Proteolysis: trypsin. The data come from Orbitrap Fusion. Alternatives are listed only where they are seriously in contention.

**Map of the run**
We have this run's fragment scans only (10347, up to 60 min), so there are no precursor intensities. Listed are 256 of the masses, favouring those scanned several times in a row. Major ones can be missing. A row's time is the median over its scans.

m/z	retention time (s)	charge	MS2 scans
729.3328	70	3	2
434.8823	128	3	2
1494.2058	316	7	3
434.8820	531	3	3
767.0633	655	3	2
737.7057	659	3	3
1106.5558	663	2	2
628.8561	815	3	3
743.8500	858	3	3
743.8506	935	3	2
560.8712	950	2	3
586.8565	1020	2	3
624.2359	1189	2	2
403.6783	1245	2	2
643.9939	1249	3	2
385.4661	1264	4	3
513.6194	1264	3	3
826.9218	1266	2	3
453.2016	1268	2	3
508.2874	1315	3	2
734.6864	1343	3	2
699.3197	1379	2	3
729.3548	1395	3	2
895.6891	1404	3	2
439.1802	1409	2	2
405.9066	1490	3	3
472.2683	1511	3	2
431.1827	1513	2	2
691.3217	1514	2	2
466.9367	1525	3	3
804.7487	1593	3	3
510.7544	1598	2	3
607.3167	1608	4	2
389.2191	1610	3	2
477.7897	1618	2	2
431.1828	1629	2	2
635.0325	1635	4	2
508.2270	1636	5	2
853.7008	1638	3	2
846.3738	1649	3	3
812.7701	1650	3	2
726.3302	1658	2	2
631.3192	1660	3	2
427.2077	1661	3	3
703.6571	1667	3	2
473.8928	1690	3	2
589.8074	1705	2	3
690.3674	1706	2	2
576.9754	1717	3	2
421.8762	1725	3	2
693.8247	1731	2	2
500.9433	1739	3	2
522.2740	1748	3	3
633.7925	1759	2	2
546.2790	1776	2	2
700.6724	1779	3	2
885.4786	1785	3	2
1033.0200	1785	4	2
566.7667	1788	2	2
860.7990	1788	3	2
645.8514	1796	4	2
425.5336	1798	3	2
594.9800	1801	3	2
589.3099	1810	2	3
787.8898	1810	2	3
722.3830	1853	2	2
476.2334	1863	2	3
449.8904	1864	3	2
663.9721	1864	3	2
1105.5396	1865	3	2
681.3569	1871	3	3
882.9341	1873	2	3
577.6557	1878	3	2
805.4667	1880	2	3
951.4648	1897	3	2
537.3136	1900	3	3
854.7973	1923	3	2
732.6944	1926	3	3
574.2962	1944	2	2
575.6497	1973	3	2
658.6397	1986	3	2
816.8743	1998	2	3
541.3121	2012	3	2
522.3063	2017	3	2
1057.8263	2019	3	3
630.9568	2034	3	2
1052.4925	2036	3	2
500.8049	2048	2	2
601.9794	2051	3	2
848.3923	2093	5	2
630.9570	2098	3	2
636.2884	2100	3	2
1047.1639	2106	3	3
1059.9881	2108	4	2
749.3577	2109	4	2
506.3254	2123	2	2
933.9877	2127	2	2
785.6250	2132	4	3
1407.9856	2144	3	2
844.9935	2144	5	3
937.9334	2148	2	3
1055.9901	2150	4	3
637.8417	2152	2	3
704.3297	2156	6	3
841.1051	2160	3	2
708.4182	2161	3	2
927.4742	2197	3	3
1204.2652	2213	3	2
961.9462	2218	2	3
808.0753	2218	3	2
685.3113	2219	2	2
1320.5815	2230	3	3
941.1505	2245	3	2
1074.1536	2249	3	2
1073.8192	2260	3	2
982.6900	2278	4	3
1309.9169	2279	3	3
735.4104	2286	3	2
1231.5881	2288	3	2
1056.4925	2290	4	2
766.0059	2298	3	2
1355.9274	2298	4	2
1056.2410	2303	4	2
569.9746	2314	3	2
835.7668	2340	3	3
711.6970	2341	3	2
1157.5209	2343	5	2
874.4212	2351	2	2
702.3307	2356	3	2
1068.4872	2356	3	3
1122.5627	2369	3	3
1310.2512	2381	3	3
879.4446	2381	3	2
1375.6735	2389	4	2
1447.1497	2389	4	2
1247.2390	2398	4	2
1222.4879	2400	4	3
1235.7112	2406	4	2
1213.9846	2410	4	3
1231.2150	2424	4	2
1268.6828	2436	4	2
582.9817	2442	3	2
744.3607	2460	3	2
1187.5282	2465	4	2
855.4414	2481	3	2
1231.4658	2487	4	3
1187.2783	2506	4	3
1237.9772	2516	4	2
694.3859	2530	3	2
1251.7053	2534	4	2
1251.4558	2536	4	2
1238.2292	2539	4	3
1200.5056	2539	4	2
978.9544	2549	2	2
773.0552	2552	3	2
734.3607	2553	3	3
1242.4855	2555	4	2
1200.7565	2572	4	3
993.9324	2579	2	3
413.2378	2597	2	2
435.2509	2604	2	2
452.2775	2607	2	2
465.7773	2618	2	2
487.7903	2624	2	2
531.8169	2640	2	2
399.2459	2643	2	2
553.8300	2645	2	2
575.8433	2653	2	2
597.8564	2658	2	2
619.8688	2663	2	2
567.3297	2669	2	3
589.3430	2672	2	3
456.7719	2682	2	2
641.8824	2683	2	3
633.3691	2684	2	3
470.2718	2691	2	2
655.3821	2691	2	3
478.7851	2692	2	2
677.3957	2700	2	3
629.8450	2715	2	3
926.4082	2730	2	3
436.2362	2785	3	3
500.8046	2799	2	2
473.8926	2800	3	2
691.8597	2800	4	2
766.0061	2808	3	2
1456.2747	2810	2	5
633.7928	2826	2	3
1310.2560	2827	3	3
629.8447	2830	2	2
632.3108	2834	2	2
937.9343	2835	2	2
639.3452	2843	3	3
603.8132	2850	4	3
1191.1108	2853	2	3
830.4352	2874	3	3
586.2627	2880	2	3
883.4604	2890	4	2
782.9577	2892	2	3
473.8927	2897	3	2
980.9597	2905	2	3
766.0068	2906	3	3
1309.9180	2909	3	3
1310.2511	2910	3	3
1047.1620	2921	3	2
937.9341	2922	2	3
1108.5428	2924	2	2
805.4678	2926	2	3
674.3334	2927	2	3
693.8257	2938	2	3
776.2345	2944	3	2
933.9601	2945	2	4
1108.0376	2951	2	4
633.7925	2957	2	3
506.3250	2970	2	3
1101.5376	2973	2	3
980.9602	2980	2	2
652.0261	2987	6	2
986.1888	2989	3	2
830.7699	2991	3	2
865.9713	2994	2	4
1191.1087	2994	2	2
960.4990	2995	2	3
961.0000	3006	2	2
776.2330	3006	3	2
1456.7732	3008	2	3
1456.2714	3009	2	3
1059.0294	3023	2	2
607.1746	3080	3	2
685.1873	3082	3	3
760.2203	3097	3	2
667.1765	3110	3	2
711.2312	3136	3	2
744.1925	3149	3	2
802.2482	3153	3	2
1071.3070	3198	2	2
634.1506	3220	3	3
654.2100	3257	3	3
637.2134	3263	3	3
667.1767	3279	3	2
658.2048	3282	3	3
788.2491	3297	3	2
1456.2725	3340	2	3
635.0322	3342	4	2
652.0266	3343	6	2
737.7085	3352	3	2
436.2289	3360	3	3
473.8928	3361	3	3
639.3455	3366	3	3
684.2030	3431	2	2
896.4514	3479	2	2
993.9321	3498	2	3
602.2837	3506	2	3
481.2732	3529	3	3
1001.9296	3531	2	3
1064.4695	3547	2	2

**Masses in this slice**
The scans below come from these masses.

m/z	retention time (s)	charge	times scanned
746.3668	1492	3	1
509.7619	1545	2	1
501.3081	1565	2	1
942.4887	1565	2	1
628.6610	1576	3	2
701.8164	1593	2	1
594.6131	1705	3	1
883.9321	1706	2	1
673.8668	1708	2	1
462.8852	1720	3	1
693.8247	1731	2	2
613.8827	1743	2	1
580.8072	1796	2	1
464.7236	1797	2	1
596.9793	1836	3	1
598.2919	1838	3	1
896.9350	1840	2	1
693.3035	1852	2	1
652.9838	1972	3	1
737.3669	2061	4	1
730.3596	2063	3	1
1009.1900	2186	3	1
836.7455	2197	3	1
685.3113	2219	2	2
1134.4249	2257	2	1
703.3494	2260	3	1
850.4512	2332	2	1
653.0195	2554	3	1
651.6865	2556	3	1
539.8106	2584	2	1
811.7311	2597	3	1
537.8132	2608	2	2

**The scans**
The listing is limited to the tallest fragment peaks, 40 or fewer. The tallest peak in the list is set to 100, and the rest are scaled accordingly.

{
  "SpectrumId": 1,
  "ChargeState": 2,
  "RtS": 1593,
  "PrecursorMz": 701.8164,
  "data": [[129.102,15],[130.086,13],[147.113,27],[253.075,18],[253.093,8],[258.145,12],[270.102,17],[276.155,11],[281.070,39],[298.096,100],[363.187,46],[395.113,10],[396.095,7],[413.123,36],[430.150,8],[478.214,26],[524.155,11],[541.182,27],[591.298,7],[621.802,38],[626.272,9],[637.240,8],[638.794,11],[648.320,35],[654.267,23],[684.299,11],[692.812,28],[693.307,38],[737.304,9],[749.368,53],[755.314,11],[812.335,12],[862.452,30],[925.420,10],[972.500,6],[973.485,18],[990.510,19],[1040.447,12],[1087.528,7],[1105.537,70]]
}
Fragment assignments:
y(1) +K: 147.113
y(2) +E: 276.155
y(3) +S: 363.187
y(4) +D: 478.214
y(5) +L: 591.298
y(6) +G: 648.320
y(7) +T: 749.368
y(8) +L: 862.452
y(9) +Q: 990.510
y(10) +D: 1105.537
y(11)^2 +H: 621.802
b(2) +C(+57.02)H: 298.096
b(3) +D: 413.123
b(4) +Q: 541.182
b(5) +L: 654.267
b(6) +T: 755.314
b(7) +G: 812.335
b(8) +L: 925.420
b(9) +D: 1040.447
y(1)-H2O: 129.102
y(1)-NH3: 130.086
y(2)-H2O: 258.145
y(9)-H2O: 972.500
y(9)-NH3: 973.485
y(10)-H2O: 1087.528
b(3)-H2O: 395.113
b(4)-NH3: 524.155
b(5)-NH3: 637.240
b(6)-H2O: 737.304
a(2): 270.102
a(5): 626.272
precursor-H2O^2: 692.812
precursor-NH3^2: 693.307
internal HD: 253.093
Call: C(+57.02)HDQLTGLDSEK (0.99)

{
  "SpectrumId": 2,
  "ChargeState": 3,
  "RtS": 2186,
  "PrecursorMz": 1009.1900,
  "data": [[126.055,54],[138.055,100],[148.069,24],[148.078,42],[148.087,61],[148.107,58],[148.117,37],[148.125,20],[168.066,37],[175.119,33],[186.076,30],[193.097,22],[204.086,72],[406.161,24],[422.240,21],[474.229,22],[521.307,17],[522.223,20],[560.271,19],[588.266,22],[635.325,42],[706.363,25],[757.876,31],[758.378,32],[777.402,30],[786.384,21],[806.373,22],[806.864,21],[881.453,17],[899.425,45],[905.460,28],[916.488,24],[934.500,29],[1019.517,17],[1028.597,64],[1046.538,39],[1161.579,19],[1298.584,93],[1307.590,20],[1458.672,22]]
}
Fragment assignments:
y(1) +R: 175.119
y(5): 635.325
y(6) +A: 706.363
y(7) +A: 777.402
y(8) +Q: 905.460
y(10) +QQ: 1161.579
y(14)^2: 757.876
y(15)^2 +G: 786.384
y(21)^2: 1046.538
b(10): 934.500
b(10)-H2O: 916.488
internal PPGVA: 422.240
internal PPGVAV: 521.307
y(14)^2 13C: 758.378
Call: QSPAPAPLATPPGVAVGPGAQQQQAAGQFQR (0.90)

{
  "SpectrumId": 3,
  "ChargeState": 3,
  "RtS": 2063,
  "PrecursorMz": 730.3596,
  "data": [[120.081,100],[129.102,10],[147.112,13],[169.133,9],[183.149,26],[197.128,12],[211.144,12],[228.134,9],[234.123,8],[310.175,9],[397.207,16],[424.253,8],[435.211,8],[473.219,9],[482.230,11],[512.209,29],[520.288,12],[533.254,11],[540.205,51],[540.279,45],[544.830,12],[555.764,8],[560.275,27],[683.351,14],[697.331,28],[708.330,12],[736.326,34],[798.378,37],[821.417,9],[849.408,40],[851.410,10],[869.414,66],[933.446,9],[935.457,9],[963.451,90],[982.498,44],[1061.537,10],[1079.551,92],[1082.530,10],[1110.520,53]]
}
Fragment assignments:
y(1) +K: 147.112
y(2) +Y: 310.175
y(3) +S: 397.207
y(4) +Y: 560.275
y(5) +H: 697.331
y(6) +T: 798.378
y(7) +A: 869.414
y(7)^2: 435.211
y(8) +L: 982.498
y(9) +P: 1079.551
y(9)^2: 540.279
b(5): 540.205
b(7) +PV: 736.326
b(8) +I: 849.408
b(9) +N: 963.451
b(9)^2: 482.230
b(10) +F: 1110.520
b(10)^2: 555.764
y(1)-H2O: 129.102
y(7)-H2O: 851.410
y(9)-H2O: 1061.537
b(9)-H2O^2: 473.219
a(5): 512.209
a(7): 708.330
a(8): 821.417
a(9): 935.457
a(10): 1082.530
internal PV-CO: 169.133
internal PL-CO: 183.149
internal PV: 197.128
internal PL: 211.144
internal IN: 228.134
internal PVIN: 424.253
internal PLATH: 520.288
internal PLATHY: 683.351
immonium F: 120.081
Call: GSEEHPVINFPLATHYSYK (0.99)

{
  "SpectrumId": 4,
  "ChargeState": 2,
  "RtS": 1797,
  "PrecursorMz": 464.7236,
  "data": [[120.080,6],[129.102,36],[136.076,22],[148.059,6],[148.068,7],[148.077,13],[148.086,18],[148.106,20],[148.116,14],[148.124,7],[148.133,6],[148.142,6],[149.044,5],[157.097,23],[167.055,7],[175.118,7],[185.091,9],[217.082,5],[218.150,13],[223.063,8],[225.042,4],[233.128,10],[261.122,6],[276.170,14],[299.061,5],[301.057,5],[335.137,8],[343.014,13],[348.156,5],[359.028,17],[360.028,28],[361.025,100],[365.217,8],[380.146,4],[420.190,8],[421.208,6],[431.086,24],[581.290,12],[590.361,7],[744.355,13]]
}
Fragment assignments:
y(2) +KA: 218.150
y(3) +F: 365.217
y(5) +SE: 581.290
y(6) +Y: 744.355
y(7)^2 +P: 421.208
b(2) +SP: 185.091
b(3) +Y: 348.156
a(2): 157.097
internal YSE: 380.146
immonium F: 120.080
immonium Y: 136.076
Call: SPYSEFKA (0.99)

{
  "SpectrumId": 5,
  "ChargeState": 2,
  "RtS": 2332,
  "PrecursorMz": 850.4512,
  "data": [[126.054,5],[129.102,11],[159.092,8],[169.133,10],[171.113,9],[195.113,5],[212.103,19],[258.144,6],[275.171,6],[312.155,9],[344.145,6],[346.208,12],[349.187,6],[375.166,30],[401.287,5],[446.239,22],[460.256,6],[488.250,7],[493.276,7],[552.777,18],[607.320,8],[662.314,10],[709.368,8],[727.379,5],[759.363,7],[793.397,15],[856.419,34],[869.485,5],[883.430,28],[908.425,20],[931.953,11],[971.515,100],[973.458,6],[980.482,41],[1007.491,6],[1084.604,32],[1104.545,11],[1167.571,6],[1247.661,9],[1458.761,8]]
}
Fragment assignments:
y(3) +ILR: 401.287
y(8): 971.515
y(9) +L: 1084.604
y(10) +Y: 1247.661
y(12) +PN: 1458.761
b(2) +VA: 171.113
b(11)-NH3: 1167.571
internal PNY: 375.166
internal PNYL: 488.250
Call: VAAPNYLPTEQDILR (0.90)

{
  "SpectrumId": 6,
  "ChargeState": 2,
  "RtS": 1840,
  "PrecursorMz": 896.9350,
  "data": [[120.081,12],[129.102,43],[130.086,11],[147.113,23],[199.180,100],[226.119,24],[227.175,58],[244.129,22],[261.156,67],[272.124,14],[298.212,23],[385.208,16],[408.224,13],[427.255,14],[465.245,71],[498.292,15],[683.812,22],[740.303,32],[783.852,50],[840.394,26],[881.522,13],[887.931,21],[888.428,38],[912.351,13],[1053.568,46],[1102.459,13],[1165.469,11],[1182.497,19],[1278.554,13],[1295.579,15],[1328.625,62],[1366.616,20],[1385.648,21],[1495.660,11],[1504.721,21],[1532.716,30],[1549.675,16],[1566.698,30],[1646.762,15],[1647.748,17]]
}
Fragment assignments:
precursor-H2O^2: 887.931
precursor-NH3^2: 888.428
immonium F: 120.081
Call: HFDKDGNGFISSAELR (0.60)

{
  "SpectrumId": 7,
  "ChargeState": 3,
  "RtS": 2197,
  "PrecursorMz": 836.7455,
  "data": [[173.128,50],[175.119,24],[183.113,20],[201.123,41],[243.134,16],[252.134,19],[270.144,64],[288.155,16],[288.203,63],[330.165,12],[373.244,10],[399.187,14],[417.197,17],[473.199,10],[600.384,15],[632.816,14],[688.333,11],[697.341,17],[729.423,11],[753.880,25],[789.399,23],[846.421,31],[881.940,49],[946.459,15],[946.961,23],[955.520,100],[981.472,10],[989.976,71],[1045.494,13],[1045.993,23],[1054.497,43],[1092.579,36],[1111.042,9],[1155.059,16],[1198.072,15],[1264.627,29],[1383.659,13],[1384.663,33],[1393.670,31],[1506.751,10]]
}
Fragment assignments:
y(1) +R: 175.119
y(2) +I: 288.203
y(5) +AQL: 600.384
y(6) +E: 729.423
y(8) +PE: 955.520
y(9) +H: 1092.579
y(11) +GD: 1264.627
y(11)^2: 632.816
y(12) +E: 1393.670
y(12)^2: 697.341
y(13) +I: 1506.751
y(13)^2: 753.880
y(14)^2 +A: 789.399
y(15)^2 +N: 846.421
y(16)^2 +A: 881.940
y(17)^2 +E: 946.459
y(18)^2 +S: 989.976
y(19)^2 +E: 1054.497
y(20)^2 +L: 1111.042
y(22)^2 +SS: 1198.072
b(2) +IS: 201.123
b(3) +S: 288.155
y(12)-H2O^2: 688.333
y(18)-NH3^2: 981.472
y(19)-H2O^2: 1045.494
y(19)-NH3^2: 1045.993
b(2)-H2O: 183.113
b(3)-H2O: 270.144
a(2): 173.128
internal LE: 243.134
internal SLE: 330.165
internal SSLE: 417.197
y(17)^2 13C: 946.961
Call: ISSLESEANAIEGDHPEEAQLIR (0.99)

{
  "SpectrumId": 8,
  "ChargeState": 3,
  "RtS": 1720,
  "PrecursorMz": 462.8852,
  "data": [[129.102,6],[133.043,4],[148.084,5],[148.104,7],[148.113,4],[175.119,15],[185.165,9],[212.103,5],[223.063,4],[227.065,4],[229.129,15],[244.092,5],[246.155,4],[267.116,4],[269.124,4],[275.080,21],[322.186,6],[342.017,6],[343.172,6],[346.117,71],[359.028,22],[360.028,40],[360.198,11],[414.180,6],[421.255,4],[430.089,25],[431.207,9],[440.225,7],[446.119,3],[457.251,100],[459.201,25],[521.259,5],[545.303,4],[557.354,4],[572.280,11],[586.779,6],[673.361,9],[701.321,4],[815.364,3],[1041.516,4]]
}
Fragment assignments:
y(1) +R: 175.119
y(2) +A: 246.155
y(3) +N: 360.198
y(4) +P: 457.251
y(4)^2: 229.129
y(6) +ED: 701.321
b(2) +C(+57.02)N: 275.080
b(3) +A: 346.117
b(4) +I: 459.201
b(5) +I: 572.280
b(7) +NE: 815.364
y(3)-NH3: 343.172
y(4)-NH3: 440.225
a(1): 133.043
a(4): 431.207
internal PN: 212.103
internal NE: 244.092
Call: C(+57.02)NAIINEDPNAR (0.99)

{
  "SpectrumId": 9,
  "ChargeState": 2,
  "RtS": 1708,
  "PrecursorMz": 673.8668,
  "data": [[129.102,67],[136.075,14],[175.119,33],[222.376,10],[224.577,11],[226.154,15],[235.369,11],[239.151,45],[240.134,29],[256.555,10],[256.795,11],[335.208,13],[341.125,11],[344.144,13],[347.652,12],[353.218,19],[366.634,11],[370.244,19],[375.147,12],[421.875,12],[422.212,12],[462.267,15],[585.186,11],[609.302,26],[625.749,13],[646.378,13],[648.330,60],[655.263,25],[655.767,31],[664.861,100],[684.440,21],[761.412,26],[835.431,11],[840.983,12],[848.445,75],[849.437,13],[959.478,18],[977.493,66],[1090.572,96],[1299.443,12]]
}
Fragment assignments:
y(1) +R: 175.119
y(4) +SSL: 462.267
y(6) +GE: 648.330
y(7) +L: 761.412
y(8) +S: 848.445
y(9) +E: 977.493
y(10) +L: 1090.572
b(3) +QKL: 370.244
y(9)-H2O: 959.478
b(2)-H2O: 239.151
b(2)-NH3: 240.134
b(3)-NH3: 353.218
precursor-H2O^2: 664.861
Call: QKLESLGESSLR (0.99)

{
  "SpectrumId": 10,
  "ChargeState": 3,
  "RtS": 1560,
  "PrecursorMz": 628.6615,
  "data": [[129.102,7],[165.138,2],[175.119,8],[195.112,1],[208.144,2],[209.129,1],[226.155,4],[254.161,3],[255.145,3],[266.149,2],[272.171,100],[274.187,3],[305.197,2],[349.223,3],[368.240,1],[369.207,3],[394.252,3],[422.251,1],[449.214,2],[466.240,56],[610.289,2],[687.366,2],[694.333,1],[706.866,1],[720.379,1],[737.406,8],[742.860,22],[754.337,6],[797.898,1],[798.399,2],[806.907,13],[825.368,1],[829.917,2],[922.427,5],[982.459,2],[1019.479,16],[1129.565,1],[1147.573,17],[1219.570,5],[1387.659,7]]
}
Fragment assignments:
y(1) +R: 175.119
y(2) +P: 272.171
y(6): 737.406
y(6)^2: 369.207
y(16)^2: 829.917
b(2) +KP: 226.155
b(12): 1147.573
b(16)^2: 806.907
y(2)-H2O: 254.161
y(2)-NH3: 255.145
y(6)-NH3: 720.379
b(2)-H2O: 208.144
b(2)-NH3: 209.129
b(3)-H2O: 305.197
b(12)-H2O: 1129.565
b(16)-H2O^2: 797.898
b(16)-NH3^2: 798.399
internal PP: 195.112
internal PPA: 266.149
internal DPPR: 466.240
Call: KPPAPAGNGELDPPRDPR (0.90)

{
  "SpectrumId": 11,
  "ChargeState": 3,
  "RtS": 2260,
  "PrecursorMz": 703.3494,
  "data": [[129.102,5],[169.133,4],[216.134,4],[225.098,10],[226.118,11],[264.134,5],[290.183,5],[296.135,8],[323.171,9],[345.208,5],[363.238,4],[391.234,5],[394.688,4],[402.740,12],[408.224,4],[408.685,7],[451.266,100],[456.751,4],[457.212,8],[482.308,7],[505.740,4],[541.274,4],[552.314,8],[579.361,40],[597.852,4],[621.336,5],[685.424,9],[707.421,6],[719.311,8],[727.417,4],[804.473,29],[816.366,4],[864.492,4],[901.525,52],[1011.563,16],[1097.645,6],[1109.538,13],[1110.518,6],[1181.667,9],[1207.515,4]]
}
Fragment assignments:
y(4): 482.308
y(5) +P: 579.361
y(5)^2: 290.183
b(2) +SK: 216.134
Call: SKDPSGAFSRFC(+57.02)TSPPIPR selected as M+1 (0.50)

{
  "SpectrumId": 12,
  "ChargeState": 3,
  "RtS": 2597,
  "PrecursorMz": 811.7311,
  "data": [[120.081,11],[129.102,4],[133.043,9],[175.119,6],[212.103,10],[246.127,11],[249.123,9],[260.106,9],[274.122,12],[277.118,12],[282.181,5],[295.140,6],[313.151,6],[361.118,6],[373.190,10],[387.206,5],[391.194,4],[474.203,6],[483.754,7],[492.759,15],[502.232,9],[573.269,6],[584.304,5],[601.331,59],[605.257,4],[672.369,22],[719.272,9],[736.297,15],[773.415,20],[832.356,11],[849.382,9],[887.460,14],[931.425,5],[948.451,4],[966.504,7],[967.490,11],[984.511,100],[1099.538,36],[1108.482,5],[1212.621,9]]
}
Fragment assignments:
y(1) +R: 175.119
y(3) +SE: 391.194
y(5) +PL: 601.331
y(6) +A: 672.369
y(7) +T: 773.415
y(8) +N: 887.460
y(9) +P: 984.511
y(9)^2: 492.759
y(10) +D: 1099.538
y(11) +I: 1212.621
b(2) +FE: 277.118
b(5) +VDN: 605.257
b(6) +M: 736.297
b(7) +I: 849.382
b(8) +V: 948.451
b(9) +C(+57.02): 1108.482
y(5)-NH3: 584.304
y(9)-H2O: 966.504
y(9)-NH3: 967.490
y(9)-H2O^2: 483.754
b(6)-NH3: 719.272
b(7)-NH3: 832.356
b(8)-NH3: 931.425
a(2): 249.123
internal PN: 212.103
internal C(+57.02)L-CO: 246.127
internal VC(+57.02): 260.106
internal C(+57.02)L: 274.122
internal APL: 282.181
internal PNT-H2O: 295.140
internal PNT: 313.151
internal DNM: 361.118
internal IVC(+57.02): 373.190
internal C(+57.02)LI: 387.206
internal DNMI: 474.203
internal C(+57.02)LID: 502.232
immonium F: 120.081
immonium C(cam): 133.043
Call: FEVDNMIVC(+57.02)LIDPNTAPLSER (0.99)

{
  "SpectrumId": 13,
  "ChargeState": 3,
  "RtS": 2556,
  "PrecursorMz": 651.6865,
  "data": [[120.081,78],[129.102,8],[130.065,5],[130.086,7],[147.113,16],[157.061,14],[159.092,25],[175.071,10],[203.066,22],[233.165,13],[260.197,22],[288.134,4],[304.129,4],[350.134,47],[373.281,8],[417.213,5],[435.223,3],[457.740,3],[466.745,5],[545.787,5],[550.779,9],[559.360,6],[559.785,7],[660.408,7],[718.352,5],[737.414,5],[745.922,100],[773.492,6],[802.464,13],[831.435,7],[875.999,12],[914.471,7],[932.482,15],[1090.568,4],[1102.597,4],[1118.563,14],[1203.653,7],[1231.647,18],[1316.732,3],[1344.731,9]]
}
Fragment assignments:
y(1) +K: 147.113
y(2) +L: 260.197
y(3) +L: 373.281
y(4) +W: 559.360
y(5) +T: 660.408
y(6) +L: 773.492
y(12)^2: 745.922
y(13)^2 +I: 802.464
y(14)^2 +F: 875.999
b(2) +SD: 203.066
b(3) +F: 350.134
y(1)-H2O: 129.102
y(1)-NH3: 130.086
y(12)-NH3^2: 737.414
a(2): 175.071
internal TW: 288.134
internal PYRDSV: 718.352
immonium F: 120.081
immonium W: 159.092
Call: SDFIPYRDSVLTWLLK (0.99)

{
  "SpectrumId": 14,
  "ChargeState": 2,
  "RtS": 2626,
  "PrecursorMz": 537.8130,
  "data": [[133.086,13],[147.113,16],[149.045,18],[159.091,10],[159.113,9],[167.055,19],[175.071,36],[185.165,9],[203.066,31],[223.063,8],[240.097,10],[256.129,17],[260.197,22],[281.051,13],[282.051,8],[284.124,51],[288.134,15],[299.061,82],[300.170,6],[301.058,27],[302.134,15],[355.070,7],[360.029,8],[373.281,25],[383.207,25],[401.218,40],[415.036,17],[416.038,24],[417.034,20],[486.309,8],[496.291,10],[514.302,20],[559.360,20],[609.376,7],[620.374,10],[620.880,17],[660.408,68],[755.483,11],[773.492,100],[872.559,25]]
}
Relative to scan 13, the neutral mass is about 878.43 Da lighter. Shared peaks include scan 13's y(1), y(2), y(3), y(4), y(5) and y(6).
Fragment assignments:
y(1) +K: 147.113
y(2) +L: 260.197
y(3) +L: 373.281
y(4) +W: 559.360
y(5) +T: 660.408
y(6) +L: 773.492
y(7) +V: 872.559
b(2) +DS: 203.066
b(3) +V: 302.134
y(6)-H2O: 755.483
b(3)-H2O: 284.124
a(2): 175.071
internal TW: 288.134
internal WL: 300.170
internal LTW-H2O: 383.207
internal LTW: 401.218
internal LTWL: 514.302
immonium W: 159.091
Call: DSVLTWLLK (0.99)

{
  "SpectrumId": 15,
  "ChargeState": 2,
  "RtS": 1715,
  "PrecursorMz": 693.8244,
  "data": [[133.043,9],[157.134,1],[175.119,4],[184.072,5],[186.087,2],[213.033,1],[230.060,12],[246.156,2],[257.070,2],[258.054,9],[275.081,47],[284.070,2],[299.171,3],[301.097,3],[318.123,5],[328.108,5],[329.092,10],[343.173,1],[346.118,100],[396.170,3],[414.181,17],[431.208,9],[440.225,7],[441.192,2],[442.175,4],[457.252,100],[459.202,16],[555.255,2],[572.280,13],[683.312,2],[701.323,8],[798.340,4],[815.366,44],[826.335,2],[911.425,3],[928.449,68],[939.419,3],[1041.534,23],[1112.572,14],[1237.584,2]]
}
The same neutral mass as scan 8, at another charge and at about the same time. Shared peaks include that scan's b(2), b(3), b(4), b(7), y(1), y(2), y(4) and y(6).
Fragment assignments:
y(1) +R: 175.119
y(2) +A: 246.156
y(4) +PN: 457.252
y(6) +ED: 701.323
y(8) +IN: 928.449
y(9) +I: 1041.534
y(10) +A: 1112.572
b(2) +C(+57.02)N: 275.081
b(3) +A: 346.118
b(4) +I: 459.202
b(7) +INE: 815.366
y(3)-NH3: 343.173
y(4)-NH3: 440.225
y(6)-H2O: 683.312
y(8)-NH3: 911.425
b(2)-H2O: 257.070
b(2)-NH3: 258.054
b(3)-H2O: 328.108
b(3)-NH3: 329.092
b(4)-H2O: 441.192
b(4)-NH3: 442.175
b(5)-NH3: 555.255
b(7)-NH3: 798.340
a(1): 133.043
a(3): 318.123
a(4): 431.208
internal NA: 186.087
internal NAI: 299.171
Call: C(+57.02)NAIINEDPNAR (0.99)

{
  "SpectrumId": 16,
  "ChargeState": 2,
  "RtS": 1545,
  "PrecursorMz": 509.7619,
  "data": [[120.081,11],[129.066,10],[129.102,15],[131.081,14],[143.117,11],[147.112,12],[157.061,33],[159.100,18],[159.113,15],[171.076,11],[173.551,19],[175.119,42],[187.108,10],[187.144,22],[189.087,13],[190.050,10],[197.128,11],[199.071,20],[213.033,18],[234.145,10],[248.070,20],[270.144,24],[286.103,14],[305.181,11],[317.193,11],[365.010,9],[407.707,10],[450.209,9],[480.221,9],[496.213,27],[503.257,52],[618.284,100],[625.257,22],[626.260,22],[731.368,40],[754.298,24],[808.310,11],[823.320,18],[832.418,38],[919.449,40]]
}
Fragment assignments:
y(1) +R: 175.119
y(3) +AA: 317.193
y(5) +GE: 503.257
y(6) +D: 618.284
y(7) +L: 731.368
y(8) +T: 832.418
y(9) +S: 919.449
b(2) +VS: 187.108
y(8)-H2O^2: 407.707
b(3)-H2O: 270.144
a(2): 159.113
internal ST-H2O: 171.076
internal ST: 189.087
Call: VSTLDGEAAR (0.99)

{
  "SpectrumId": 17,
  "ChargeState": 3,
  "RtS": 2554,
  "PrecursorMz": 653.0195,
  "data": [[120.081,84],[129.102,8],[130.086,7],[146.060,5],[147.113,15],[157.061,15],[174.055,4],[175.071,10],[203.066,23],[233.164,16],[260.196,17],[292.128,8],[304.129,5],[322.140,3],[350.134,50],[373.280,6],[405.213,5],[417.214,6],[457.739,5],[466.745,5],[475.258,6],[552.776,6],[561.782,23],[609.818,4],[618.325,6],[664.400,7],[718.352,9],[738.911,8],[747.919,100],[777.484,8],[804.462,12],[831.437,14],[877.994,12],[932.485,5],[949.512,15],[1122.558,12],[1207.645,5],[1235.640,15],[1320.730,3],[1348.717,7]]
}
Compared with scan 13, this peptide measures about 4.00 Da heavier. The peaks in common include scan 13's b(2), b(3), y(1), y(2) and y(3). Moved by the same mass, divided by the ion's charge: that scan's y(5) to 664.400, y(6) to 777.484, y(12)^2 to 747.919, y(13)^2 to 804.462, y(14)^2 to 877.994.
Fragment assignments:
y(1) +K: 147.113
y(2) +L: 260.196
y(3) +L: 373.280
y(5) +TW(+3.99): 664.400
y(6) +L: 777.484
y(12)^2: 747.919
y(13)^2 +I: 804.462
y(14)^2 +F: 877.994
b(2) +SD: 203.066
b(3) +F: 350.134
y(1)-H2O: 129.102
y(1)-NH3: 130.086
y(12)-H2O^2: 738.911
a(2): 175.071
a(3): 322.140
internal TW(+3.99): 292.128
internal LTW(+3.99): 405.213
internal PYRDSV: 718.352
immonium F: 120.081
Call: SDFIPYRDSVLTW(+3.99)LLK (0.90)

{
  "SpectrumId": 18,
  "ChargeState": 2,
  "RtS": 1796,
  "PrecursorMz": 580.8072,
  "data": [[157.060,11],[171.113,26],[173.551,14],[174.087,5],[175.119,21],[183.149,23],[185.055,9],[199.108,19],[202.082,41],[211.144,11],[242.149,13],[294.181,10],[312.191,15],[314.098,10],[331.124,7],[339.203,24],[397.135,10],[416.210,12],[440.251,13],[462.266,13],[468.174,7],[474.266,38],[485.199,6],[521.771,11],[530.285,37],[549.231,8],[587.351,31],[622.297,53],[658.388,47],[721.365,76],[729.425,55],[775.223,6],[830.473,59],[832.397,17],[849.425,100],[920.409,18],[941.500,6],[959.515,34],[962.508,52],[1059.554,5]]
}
Fragment assignments:
y(1) +R: 175.119
y(4) +TSV: 462.266
y(5) +C(+57.02): 622.297
y(6) +V: 721.365
y(7) +Q: 849.425
y(8) +L: 962.508
y(9) +P: 1059.554
y(9)^2: 530.285
b(2) +TP: 199.108
b(3) +L: 312.191
b(4) +Q: 440.251
y(7)-NH3: 832.397
y(7)-H2O^2: 416.210
y(9)-NH3^2: 521.771
b(3)-H2O: 294.181
a(2): 171.113
internal PL-CO: 183.149
internal PL: 211.144
internal LQ: 242.149
internal PLQ: 339.203
Call: TPLQVC(+57.02)TSVR (0.99)
Likely co-fragmented peptide: SNETAALGIER, 2+, precursor 580.80. Ions: b(2) 202.082, b(3) 331.124, y(4) 474.266, y(5) 587.351, y(6) 658.388, y(7) 729.425, y(8) 830.473, y(9) 959.515

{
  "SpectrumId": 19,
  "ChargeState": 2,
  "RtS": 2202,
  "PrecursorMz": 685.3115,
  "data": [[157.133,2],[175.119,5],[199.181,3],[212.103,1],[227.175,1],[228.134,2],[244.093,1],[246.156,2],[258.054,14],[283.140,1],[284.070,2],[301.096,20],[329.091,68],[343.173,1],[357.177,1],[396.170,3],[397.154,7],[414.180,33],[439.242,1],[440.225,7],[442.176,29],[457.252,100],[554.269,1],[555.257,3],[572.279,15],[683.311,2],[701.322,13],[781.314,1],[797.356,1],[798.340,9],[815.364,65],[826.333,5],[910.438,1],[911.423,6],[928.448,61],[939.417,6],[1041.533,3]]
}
Relative to scan 8, this peptide measures about 17.03 Da lighter. The peaks in common include scan 8's y(1), y(2), y(4) and y(6). Shifted by that mass: that scan's b(2) to 258.054, b(3) to 329.091, b(4) to 442.176, b(5) to 555.257, b(7) to 798.340.
Fragment assignments:
y(1) +R: 175.119
y(2) +A: 246.156
y(4) +PN: 457.252
y(5) +D: 572.279
y(6) +E: 701.322
y(7) +N: 815.364
y(8) +I: 928.448
y(9) +I: 1041.533
b(2) +C(+57.02)N(-17.03): 258.054
b(3) +A: 329.091
b(4) +I: 442.176
b(5) +I: 555.257
b(7) +NE: 798.340
y(3)-NH3: 343.173
y(4)-H2O: 439.242
y(4)-NH3: 440.225
y(5)-H2O: 554.269
y(6)-H2O: 683.311
y(7)-H2O: 797.356
y(8)-H2O: 910.438
y(8)-NH3: 911.423
b(7)-NH3: 781.314
a(3): 301.096
a(4): 414.180
internal II-CO: 199.181
internal PN: 212.103
internal II: 227.175
internal IN: 228.134
internal NE: 244.093
internal PNA: 283.140
internal INE: 357.177
Call: C(+57.02)N(-17.03)AIINEDPNAR (0.75)

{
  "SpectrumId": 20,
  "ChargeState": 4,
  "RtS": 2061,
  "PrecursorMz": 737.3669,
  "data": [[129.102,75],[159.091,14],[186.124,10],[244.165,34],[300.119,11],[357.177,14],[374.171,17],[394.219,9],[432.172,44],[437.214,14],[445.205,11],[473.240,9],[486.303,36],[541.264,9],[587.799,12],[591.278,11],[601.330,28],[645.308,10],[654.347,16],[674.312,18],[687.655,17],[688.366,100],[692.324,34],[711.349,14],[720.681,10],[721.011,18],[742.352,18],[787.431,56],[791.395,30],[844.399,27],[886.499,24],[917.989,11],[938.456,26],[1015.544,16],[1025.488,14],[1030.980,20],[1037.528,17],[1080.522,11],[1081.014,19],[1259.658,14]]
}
Fragment assignments:
y(2) +PK: 244.165
y(5) +GGK: 486.303
y(6) +D: 601.330
y(7) +S: 688.366
y(8) +V: 787.431
y(8)^2: 394.219
y(9) +V: 886.499
y(10) +E: 1015.544
y(12) +PF: 1259.658
b(5): 591.278
b(6) +T: 692.324
b(7) +V: 791.395
b(14)^2: 844.399
b(17)^2 +PFE: 1030.980
b(17)^3: 687.655
b(18)^2 +V: 1080.522
b(18)^3: 720.681
y(1)-H2O: 129.102
b(6)-H2O: 674.312
b(13)-H2O^2: 742.352
internal GK: 186.124
internal PFE: 374.171
internal PFEV: 473.240
immonium W: 159.091
b(18)^3 13C: 721.011
Call: KFEDATVQADMKHWPFEVVSDGGKPK (0.90)

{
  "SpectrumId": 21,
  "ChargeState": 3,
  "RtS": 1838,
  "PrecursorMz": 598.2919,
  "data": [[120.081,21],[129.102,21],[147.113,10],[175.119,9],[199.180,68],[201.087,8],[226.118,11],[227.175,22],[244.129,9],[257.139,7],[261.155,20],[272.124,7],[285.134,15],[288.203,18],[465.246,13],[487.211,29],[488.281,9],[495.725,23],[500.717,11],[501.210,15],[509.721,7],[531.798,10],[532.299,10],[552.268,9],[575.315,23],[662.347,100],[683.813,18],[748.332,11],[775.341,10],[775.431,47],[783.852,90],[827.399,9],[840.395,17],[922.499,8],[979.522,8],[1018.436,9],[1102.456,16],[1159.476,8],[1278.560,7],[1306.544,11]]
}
Fragment assignments:
y(1) +R: 175.119
y(2) +L: 288.203
y(4) +AE: 488.281
y(5) +S: 575.315
y(6) +S: 662.347
y(7) +I: 775.431
y(8) +F: 922.499
y(9) +G: 979.522
b(2) +HF: 285.134
b(9): 1018.436
b(9)^2: 509.721
b(9)-H2O^2: 500.717
b(9)-NH3^2: 501.210
a(2): 257.139
immonium F: 120.081
Call: HFDKDGNGFISSAELR (0.99)

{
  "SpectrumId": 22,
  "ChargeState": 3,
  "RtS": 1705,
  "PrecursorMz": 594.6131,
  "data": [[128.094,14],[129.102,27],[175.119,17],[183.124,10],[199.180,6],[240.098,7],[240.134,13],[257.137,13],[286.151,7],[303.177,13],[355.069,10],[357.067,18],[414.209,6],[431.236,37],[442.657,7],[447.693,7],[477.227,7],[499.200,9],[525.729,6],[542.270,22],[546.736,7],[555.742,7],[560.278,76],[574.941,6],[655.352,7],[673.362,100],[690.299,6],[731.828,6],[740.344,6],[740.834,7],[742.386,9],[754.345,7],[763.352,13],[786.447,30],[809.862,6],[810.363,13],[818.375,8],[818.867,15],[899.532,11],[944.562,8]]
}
Fragment assignments:
y(1) +R: 175.119
y(2) +Q: 303.177
y(3) +Q: 431.236
y(4) +E: 560.278
y(5) +L: 673.362
y(6) +L: 786.447
y(7) +L: 899.532
y(2)-NH3: 286.151
y(3)-NH3: 414.209
y(4)-H2O: 542.270
y(5)-H2O: 655.352
y(8)-NH3^2: 525.729
b(2)-H2O: 240.134
Call: KEKEEADLLLEQQR and an iron(III) ion in place of three protons (+52.911 Da), position not fixed by the fragments (0.90)

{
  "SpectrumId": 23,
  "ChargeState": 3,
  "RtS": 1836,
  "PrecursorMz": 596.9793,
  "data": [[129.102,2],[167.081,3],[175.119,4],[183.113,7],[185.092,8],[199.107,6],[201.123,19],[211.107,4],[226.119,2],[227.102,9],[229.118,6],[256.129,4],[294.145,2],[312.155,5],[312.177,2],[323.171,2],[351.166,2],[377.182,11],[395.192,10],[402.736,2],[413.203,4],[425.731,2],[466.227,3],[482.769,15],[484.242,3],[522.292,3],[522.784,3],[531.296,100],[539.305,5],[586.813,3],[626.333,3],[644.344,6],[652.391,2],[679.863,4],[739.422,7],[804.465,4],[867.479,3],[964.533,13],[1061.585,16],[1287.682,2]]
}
Fragment assignments:
y(1) +R: 175.119
y(2) +H: 312.177
y(4) +NL: 539.305
y(5) +L: 652.391
y(6) +S: 739.422
y(7) +Q: 867.479
y(8) +P: 964.533
y(8)^2: 482.769
y(9) +P: 1061.585
y(9)^2: 531.296
y(11) +PE: 1287.682
y(11)^2: 644.344
y(12)^2 +A: 679.863
b(2) +EV: 229.118
y(7)-NH3^2: 425.731
y(9)-H2O^2: 522.292
y(9)-NH3^2: 522.784
y(10)-H2O^2: 586.813
b(2)-H2O: 211.107
b(3)-H2O: 312.155
b(4)-H2O: 413.203
b(5)-H2O: 484.242
a(2): 201.123
internal PE-CO: 199.107
internal PQ: 226.119
internal PE: 227.102
internal PPQ: 323.171
internal APEP: 395.192
Call: EVTTAPEPPQSLNLHR (0.99)

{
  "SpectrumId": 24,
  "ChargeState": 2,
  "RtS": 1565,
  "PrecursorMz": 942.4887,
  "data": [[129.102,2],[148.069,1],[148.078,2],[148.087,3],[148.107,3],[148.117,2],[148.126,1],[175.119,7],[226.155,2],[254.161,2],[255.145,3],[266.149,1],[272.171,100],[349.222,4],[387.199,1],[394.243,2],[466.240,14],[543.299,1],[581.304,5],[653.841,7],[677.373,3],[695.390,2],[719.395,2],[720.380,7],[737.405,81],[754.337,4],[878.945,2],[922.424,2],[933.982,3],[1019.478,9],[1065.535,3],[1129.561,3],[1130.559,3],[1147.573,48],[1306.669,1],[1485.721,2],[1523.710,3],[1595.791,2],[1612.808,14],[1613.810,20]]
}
The same neutral mass as scan 10, at another charge and at about the same time. The peaks in common include scan 10's b(2), b(12), y(1), y(2) and y(6).
Fragment assignments:
y(1) +R: 175.119
y(2) +P: 272.171
y(3) +D: 387.199
y(4) +R: 543.299
y(6) +PP: 737.405
b(2) +KP: 226.155
b(4) +PA: 394.243
b(12): 1147.573
b(16): 1612.808
y(2)-H2O: 254.161
y(2)-NH3: 255.145
y(6)-H2O: 719.395
y(6)-NH3: 720.380
b(12)-H2O: 1129.561
b(16)-NH3: 1595.791
precursor-NH3^2: 933.982
internal PPA: 266.149
internal DPPR: 466.240
b(12)-H2O 13C: 1130.559
b(16) 13C: 1613.810
Call: KPPAPAGNGELDPPRDPR (0.90)

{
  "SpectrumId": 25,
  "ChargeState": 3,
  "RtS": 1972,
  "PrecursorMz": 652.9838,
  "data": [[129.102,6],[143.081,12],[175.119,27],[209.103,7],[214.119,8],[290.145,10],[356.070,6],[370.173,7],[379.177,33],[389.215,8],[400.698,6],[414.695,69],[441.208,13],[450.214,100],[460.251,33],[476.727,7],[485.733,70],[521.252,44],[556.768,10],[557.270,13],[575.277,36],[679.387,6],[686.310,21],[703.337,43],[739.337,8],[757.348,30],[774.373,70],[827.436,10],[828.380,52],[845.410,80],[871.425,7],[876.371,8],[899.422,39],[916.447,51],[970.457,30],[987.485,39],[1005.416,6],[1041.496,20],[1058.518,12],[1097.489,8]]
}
Fragment assignments:
y(1) +R: 175.119
y(2) +D: 290.145
y(3) +V: 389.215
y(4) +A: 460.251
y(5) +D: 575.277
y(6) +Q: 703.337
y(7) +A: 774.373
y(8) +A: 845.410
y(9) +A: 916.447
y(10) +A: 987.485
y(11) +A: 1058.518
b(5): 557.270
b(6) +E: 686.310
b(7) +A: 757.348
b(7)^2: 379.177
b(8) +A: 828.380
b(8)^2: 414.695
b(9) +A: 899.422
b(9)^2: 450.214
b(10) +A: 970.457
b(10)^2: 485.733
b(11) +A: 1041.496
b(11)^2: 521.252
b(12)^2 +A: 556.768
b(7)-H2O: 739.337
b(7)-H2O^2: 370.173
b(9)-H2O^2: 441.208
b(10)-H2O^2: 476.727
a(9): 871.425
internal AA: 143.081
internal AAA: 214.119
Call: EREAAEAAAAAAAAQDAVDR (0.99)

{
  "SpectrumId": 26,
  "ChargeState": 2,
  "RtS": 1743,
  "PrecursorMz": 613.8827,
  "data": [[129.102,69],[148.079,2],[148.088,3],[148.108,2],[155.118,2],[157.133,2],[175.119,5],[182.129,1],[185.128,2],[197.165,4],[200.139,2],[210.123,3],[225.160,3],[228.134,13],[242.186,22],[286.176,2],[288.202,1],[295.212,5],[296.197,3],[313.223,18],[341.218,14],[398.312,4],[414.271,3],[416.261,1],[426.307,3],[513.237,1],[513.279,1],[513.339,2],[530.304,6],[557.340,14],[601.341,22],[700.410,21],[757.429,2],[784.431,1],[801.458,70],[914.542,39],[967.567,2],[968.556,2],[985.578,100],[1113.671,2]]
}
Fragment assignments:
y(1) +R: 175.119
y(2) +I: 288.202
y(3) +Q: 416.261
y(4) +N: 530.304
y(5) +A: 601.341
y(6) +V: 700.410
y(7) +T: 801.458
y(8) +I: 914.542
y(9) +A: 985.578
y(10) +K: 1113.671
y(10)^2: 557.340
b(2) +LK: 242.186
b(3) +A: 313.223
b(4) +I: 426.307
y(4)-NH3: 513.279
y(7)-NH3: 784.431
y(9)-H2O: 967.567
y(9)-NH3: 968.556
b(2)-NH3: 225.160
b(3)-H2O: 295.212
b(3)-NH3: 296.197
a(4): 398.312
internal AI-CO: 157.133
internal AI: 185.128
internal KA: 200.139
internal AIT: 286.176
internal KAIT: 414.271
Call: LKAITVANQIR (0.99)

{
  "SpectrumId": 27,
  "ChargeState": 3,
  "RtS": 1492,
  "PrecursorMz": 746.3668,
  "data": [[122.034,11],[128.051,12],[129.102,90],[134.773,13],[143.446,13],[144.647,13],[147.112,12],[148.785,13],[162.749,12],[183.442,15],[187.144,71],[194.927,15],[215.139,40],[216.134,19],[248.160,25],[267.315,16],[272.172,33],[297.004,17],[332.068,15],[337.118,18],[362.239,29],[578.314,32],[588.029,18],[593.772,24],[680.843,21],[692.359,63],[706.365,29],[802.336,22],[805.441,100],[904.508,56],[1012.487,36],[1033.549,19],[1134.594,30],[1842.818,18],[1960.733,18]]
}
Fragment assignments:
y(1) +K: 147.112
y(3) +SK: 362.239
y(5) +TD: 578.314
y(6) +N: 692.359
y(7) +L: 805.441
y(8) +V: 904.508
y(9) +E: 1033.549
y(10) +T: 1134.594
b(2) +TL: 215.139
y(1)-H2O: 129.102
b(11)-H2O^2: 593.772
a(2): 187.144
internal SK: 216.134
Call: TLKNQSNDDSTEVLNTDSKK (0.90)

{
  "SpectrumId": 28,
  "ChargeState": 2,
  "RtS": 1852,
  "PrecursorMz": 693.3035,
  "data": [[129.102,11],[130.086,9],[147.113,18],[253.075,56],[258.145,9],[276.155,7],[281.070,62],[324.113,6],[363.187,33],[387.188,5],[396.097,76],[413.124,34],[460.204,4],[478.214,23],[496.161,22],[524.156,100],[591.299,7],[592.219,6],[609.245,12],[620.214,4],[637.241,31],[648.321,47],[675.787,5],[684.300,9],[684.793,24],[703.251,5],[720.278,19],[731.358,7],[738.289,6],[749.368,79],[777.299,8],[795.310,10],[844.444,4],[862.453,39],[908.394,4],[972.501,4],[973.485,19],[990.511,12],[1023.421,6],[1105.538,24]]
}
Relative to scan 1, this peptide measures about 17.03 Da lighter. Recurring here: scan 1's y(3), y(4), y(5), y(6), y(7), y(8), y(9) and y(10). Shifted by that mass: that scan's b(2) to 281.070, b(3) to 396.097, b(4) to 524.156, b(5) to 637.241, b(6) to 738.289.
Fragment assignments:
y(1) +K: 147.113
y(2) +E: 276.155
y(3) +S: 363.187
y(4) +D: 478.214
y(5) +L: 591.299
y(6) +G: 648.321
y(7) +T: 749.368
y(8) +L: 862.453
y(9) +Q: 990.511
y(10) +D: 1105.538
b(2) +C(+39.99)H: 281.070
b(3) +D: 396.097
b(4) +Q: 524.156
b(5) +L: 637.241
b(6) +T: 738.289
b(7) +G: 795.310
b(8) +L: 908.394
b(9) +D: 1023.421
y(1)-H2O: 129.102
y(1)-NH3: 130.086
y(2)-H2O: 258.145
y(4)-H2O: 460.204
y(7)-H2O: 731.358
y(8)-H2O: 844.444
y(9)-H2O: 972.501
y(9)-NH3: 973.485
b(5)-NH3: 620.214
b(6)-H2O: 720.278
b(7)-H2O: 777.299
a(2): 253.075
a(4): 496.161
a(5): 609.245
precursor-H2O^2: 684.300
precursor-NH3^2: 684.793
internal TGLD: 387.188
Call: C(+39.99)HDQLTGLDSEK (0.75)

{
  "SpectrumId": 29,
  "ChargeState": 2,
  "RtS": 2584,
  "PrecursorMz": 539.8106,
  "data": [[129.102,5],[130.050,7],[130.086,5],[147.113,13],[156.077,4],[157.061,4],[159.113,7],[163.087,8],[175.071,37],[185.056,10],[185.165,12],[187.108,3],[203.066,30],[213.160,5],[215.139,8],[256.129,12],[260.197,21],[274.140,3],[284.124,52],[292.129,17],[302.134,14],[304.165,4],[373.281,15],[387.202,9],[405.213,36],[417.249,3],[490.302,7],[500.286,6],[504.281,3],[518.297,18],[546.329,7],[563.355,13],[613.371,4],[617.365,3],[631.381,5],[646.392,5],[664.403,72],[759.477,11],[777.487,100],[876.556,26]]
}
Relative to scan 14, the neutral mass is about 4.00 Da heavier. The peaks in common include scan 14's b(2), b(3), y(1), y(2) and y(3). Moved by the same mass: scan 14's y(4) to 563.355, y(5) to 664.403, y(6) to 777.487, y(7) to 876.556.
Fragment assignments:
y(1) +K: 147.113
y(2) +L: 260.197
y(3) +L: 373.281
y(4) +W(+3.99): 563.355
y(5) +T: 664.403
y(6) +L: 777.487
y(7) +V: 876.556
b(2) +DS: 203.066
b(3) +V: 302.134
y(1)-H2O: 129.102
y(1)-NH3: 130.086
y(4)-NH3: 546.329
y(5)-H2O: 646.392
y(6)-H2O: 759.477
b(2)-H2O: 185.056
b(3)-H2O: 284.124
a(2): 175.071
a(3): 274.140
internal SV-CO: 159.113
internal VL-CO: 185.165
internal SV: 187.108
internal VL: 213.160
internal LT: 215.139
internal TW(+3.99): 292.129
internal W(+3.99)L: 304.165
internal LTW(+3.99)-H2O: 387.202
internal LTW(+3.99): 405.213
internal W(+3.99)LL: 417.249
internal VLTW(+3.99): 504.281
internal LTW(+3.99)L: 518.297
Call: DSVLTW(+3.99)LLK (0.90)

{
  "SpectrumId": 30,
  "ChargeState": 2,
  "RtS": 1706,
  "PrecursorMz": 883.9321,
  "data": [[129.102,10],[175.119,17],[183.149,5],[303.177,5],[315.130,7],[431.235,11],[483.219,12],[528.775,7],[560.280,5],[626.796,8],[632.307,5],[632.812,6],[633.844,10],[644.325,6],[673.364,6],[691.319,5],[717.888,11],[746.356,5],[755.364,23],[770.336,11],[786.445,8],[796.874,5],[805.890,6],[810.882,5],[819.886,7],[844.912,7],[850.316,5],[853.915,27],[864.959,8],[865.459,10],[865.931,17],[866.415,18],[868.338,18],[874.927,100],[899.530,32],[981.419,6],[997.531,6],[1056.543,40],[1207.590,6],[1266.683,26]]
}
Compared with scan 22, this peptide measures about 14.97 Da lighter. Recurring here: scan 22's y(1), y(2), y(3), y(4), y(5), y(6) and y(7).
Fragment assignments:
y(1) +R: 175.119
y(2) +Q: 303.177
y(3) +Q: 431.235
y(4) +E: 560.280
y(5) +L: 673.364
y(6) +L: 786.445
y(7) +L: 899.530
y(10)^2 +EAD(+37.95): 626.796
y(11)^2 +E: 691.319
y(12)^2 +K: 755.364
y(13)^2 +E: 819.886
b(5): 644.325
b(7) +AD(+37.95): 868.338
b(8) +L: 981.419
b(10) +LL: 1207.590
b(13)^2 +EQQ: 796.874
y(12)-H2O^2: 746.356
y(13)-H2O^2: 810.882
precursor-H2O^2: 874.927
Call: KEKEEADLLLEQQR with a calcium ion in place of two protons (+37.947 Da); the site is not settled (0.90)

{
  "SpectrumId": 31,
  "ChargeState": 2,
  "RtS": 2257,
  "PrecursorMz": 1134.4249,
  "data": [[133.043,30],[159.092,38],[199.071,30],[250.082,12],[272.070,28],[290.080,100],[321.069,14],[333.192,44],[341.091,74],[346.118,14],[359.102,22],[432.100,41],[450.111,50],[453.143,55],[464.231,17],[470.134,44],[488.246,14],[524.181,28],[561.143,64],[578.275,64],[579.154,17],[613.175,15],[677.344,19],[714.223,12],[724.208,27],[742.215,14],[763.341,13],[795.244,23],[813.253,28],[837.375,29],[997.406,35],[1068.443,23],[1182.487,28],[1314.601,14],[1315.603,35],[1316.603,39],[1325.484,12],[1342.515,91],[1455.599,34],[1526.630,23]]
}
Fragment assignments:
y(2) +WK: 333.192
y(3) +M: 464.231
y(4) +N: 578.275
y(5) +V: 677.344
y(6) +C(+57.02): 837.375
y(7) +C(+57.02): 997.406
y(8) +A: 1068.443
y(9) +N: 1182.487
y(10) +C(+57.02): 1342.515
y(11) +I: 1455.599
y(12) +A: 1526.630
b(2) +EC(+57.02): 290.080
b(3) +C(+57.02): 450.111
b(4) +E: 579.154
b(5) +Y: 742.215
b(6) +A: 813.253
y(10)-NH3: 1325.484
b(2)-H2O: 272.070
b(3)-H2O: 432.100
b(4)-H2O: 561.143
b(5)-H2O: 724.208
b(6)-H2O: 795.244
a(5): 714.223
internal C(+57.02)C(+57.02): 321.069
internal C(+57.02)NA: 346.118
internal C(+57.02)EY: 453.143
internal C(+57.02)EYA: 524.181
internal C(+57.02)C(+57.02)EY: 613.175
immonium C(cam): 133.043
immonium W: 159.092
Call: EC(+57.02)C(+57.02)EYAIC(+57.02)NAC(+57.02)C(+57.02)VNMWK (0.99)

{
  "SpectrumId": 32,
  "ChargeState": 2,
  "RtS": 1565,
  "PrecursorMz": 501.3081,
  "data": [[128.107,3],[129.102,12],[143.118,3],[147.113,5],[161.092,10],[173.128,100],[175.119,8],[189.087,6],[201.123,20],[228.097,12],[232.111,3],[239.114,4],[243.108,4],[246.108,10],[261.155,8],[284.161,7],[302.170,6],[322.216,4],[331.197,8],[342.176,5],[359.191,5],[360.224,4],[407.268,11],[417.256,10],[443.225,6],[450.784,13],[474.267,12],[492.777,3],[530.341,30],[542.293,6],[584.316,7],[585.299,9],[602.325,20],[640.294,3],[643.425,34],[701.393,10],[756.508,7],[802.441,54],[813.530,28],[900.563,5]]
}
Fragment assignments:
y(1) +R: 175.119
y(3) +NK: 417.256
y(4) +L: 530.341
y(5) +I: 643.425
y(5)^2: 322.216
y(6) +L: 756.508
y(7) +G: 813.530
y(7)^2: 407.268
y(8) +S: 900.563
y(8)^2: 450.784
b(2) +TS: 189.087
b(3) +G: 246.108
b(4) +L: 359.191
b(3)-H2O: 228.097
a(2): 161.092
a(4): 331.197
Call: TSGLILNKR (0.99)
Likely co-fragmented peptide: SITVQNVNK, 2+, precursor 501.78. Ions: y(1) 147.113, b(2) 201.123, y(2) 261.155, b(3) 302.170, y(3) 360.224, y(4) 474.267, y(5) 602.325, y(6) 701.393, y(7) 802.441

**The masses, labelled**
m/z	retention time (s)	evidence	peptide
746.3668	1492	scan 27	TLKNQSNDDSTEVLNTDSKK
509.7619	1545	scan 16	VSTLDGEAAR
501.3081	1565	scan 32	TSGLILNKR
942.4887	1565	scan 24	KPPAPAGNGELDPPRDPR
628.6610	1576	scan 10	KPPAPAGNGELDPPRDPR
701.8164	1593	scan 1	C(+57.02)HDQLTGLDSEK
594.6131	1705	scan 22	KEKEEADLLLEQQR and an iron(III) ion in place of three protons (+52.911 Da), position not fixed by the fragments
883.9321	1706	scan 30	KEKEEADLLLEQQR with a calcium ion in place of two protons (+37.947 Da) (unlocalised)
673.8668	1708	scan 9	QKLESLGESSLR
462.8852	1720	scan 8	C(+57.02)NAIINEDPNAR
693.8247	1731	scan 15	C(+57.02)NAIINEDPNAR
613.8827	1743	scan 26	LKAITVANQIR
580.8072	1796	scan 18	TPLQVC(+57.02)TSVR
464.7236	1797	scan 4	SPYSEFKA
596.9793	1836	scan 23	EVTTAPEPPQSLNLHR
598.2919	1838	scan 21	HFDKDGNGFISSAELR
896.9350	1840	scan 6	HFDKDGNGFISSAELR (uncertain)
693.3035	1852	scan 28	C(+39.99)HDQLTGLDSEK (uncertain)
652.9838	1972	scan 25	EREAAEAAAAAAAAQDAVDR
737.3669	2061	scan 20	KFEDATVQADMKHWPFEVVSDGGKPK
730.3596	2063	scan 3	GSEEHPVINFPLATHYSYK
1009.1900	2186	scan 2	QSPAPAPLATPPGVAVGPGAQQQQAAGQFQR
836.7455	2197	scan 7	ISSLESEANAIEGDHPEEAQLIR
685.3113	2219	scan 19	C(+57.02)N(-17.03)AIINEDPNAR (uncertain)
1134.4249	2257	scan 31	EC(+57.02)C(+57.02)EYAIC(+57.02)NAC(+57.02)C(+57.02)VNMWK
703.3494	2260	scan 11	SKDPSGAFSRFC(+57.02)TSPPIPR selected as M+1 (only a guess)
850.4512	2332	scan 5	VAAPNYLPTEQDILR
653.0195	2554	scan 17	SDFIPYRDSVLTW(+3.99)LLK
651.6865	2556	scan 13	SDFIPYRDSVLTWLLK
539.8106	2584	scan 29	DSVLTW(+3.99)LLK
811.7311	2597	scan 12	FEVDNMIVC(+57.02)LIDPNTAPLSER
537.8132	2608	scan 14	DSVLTWLLK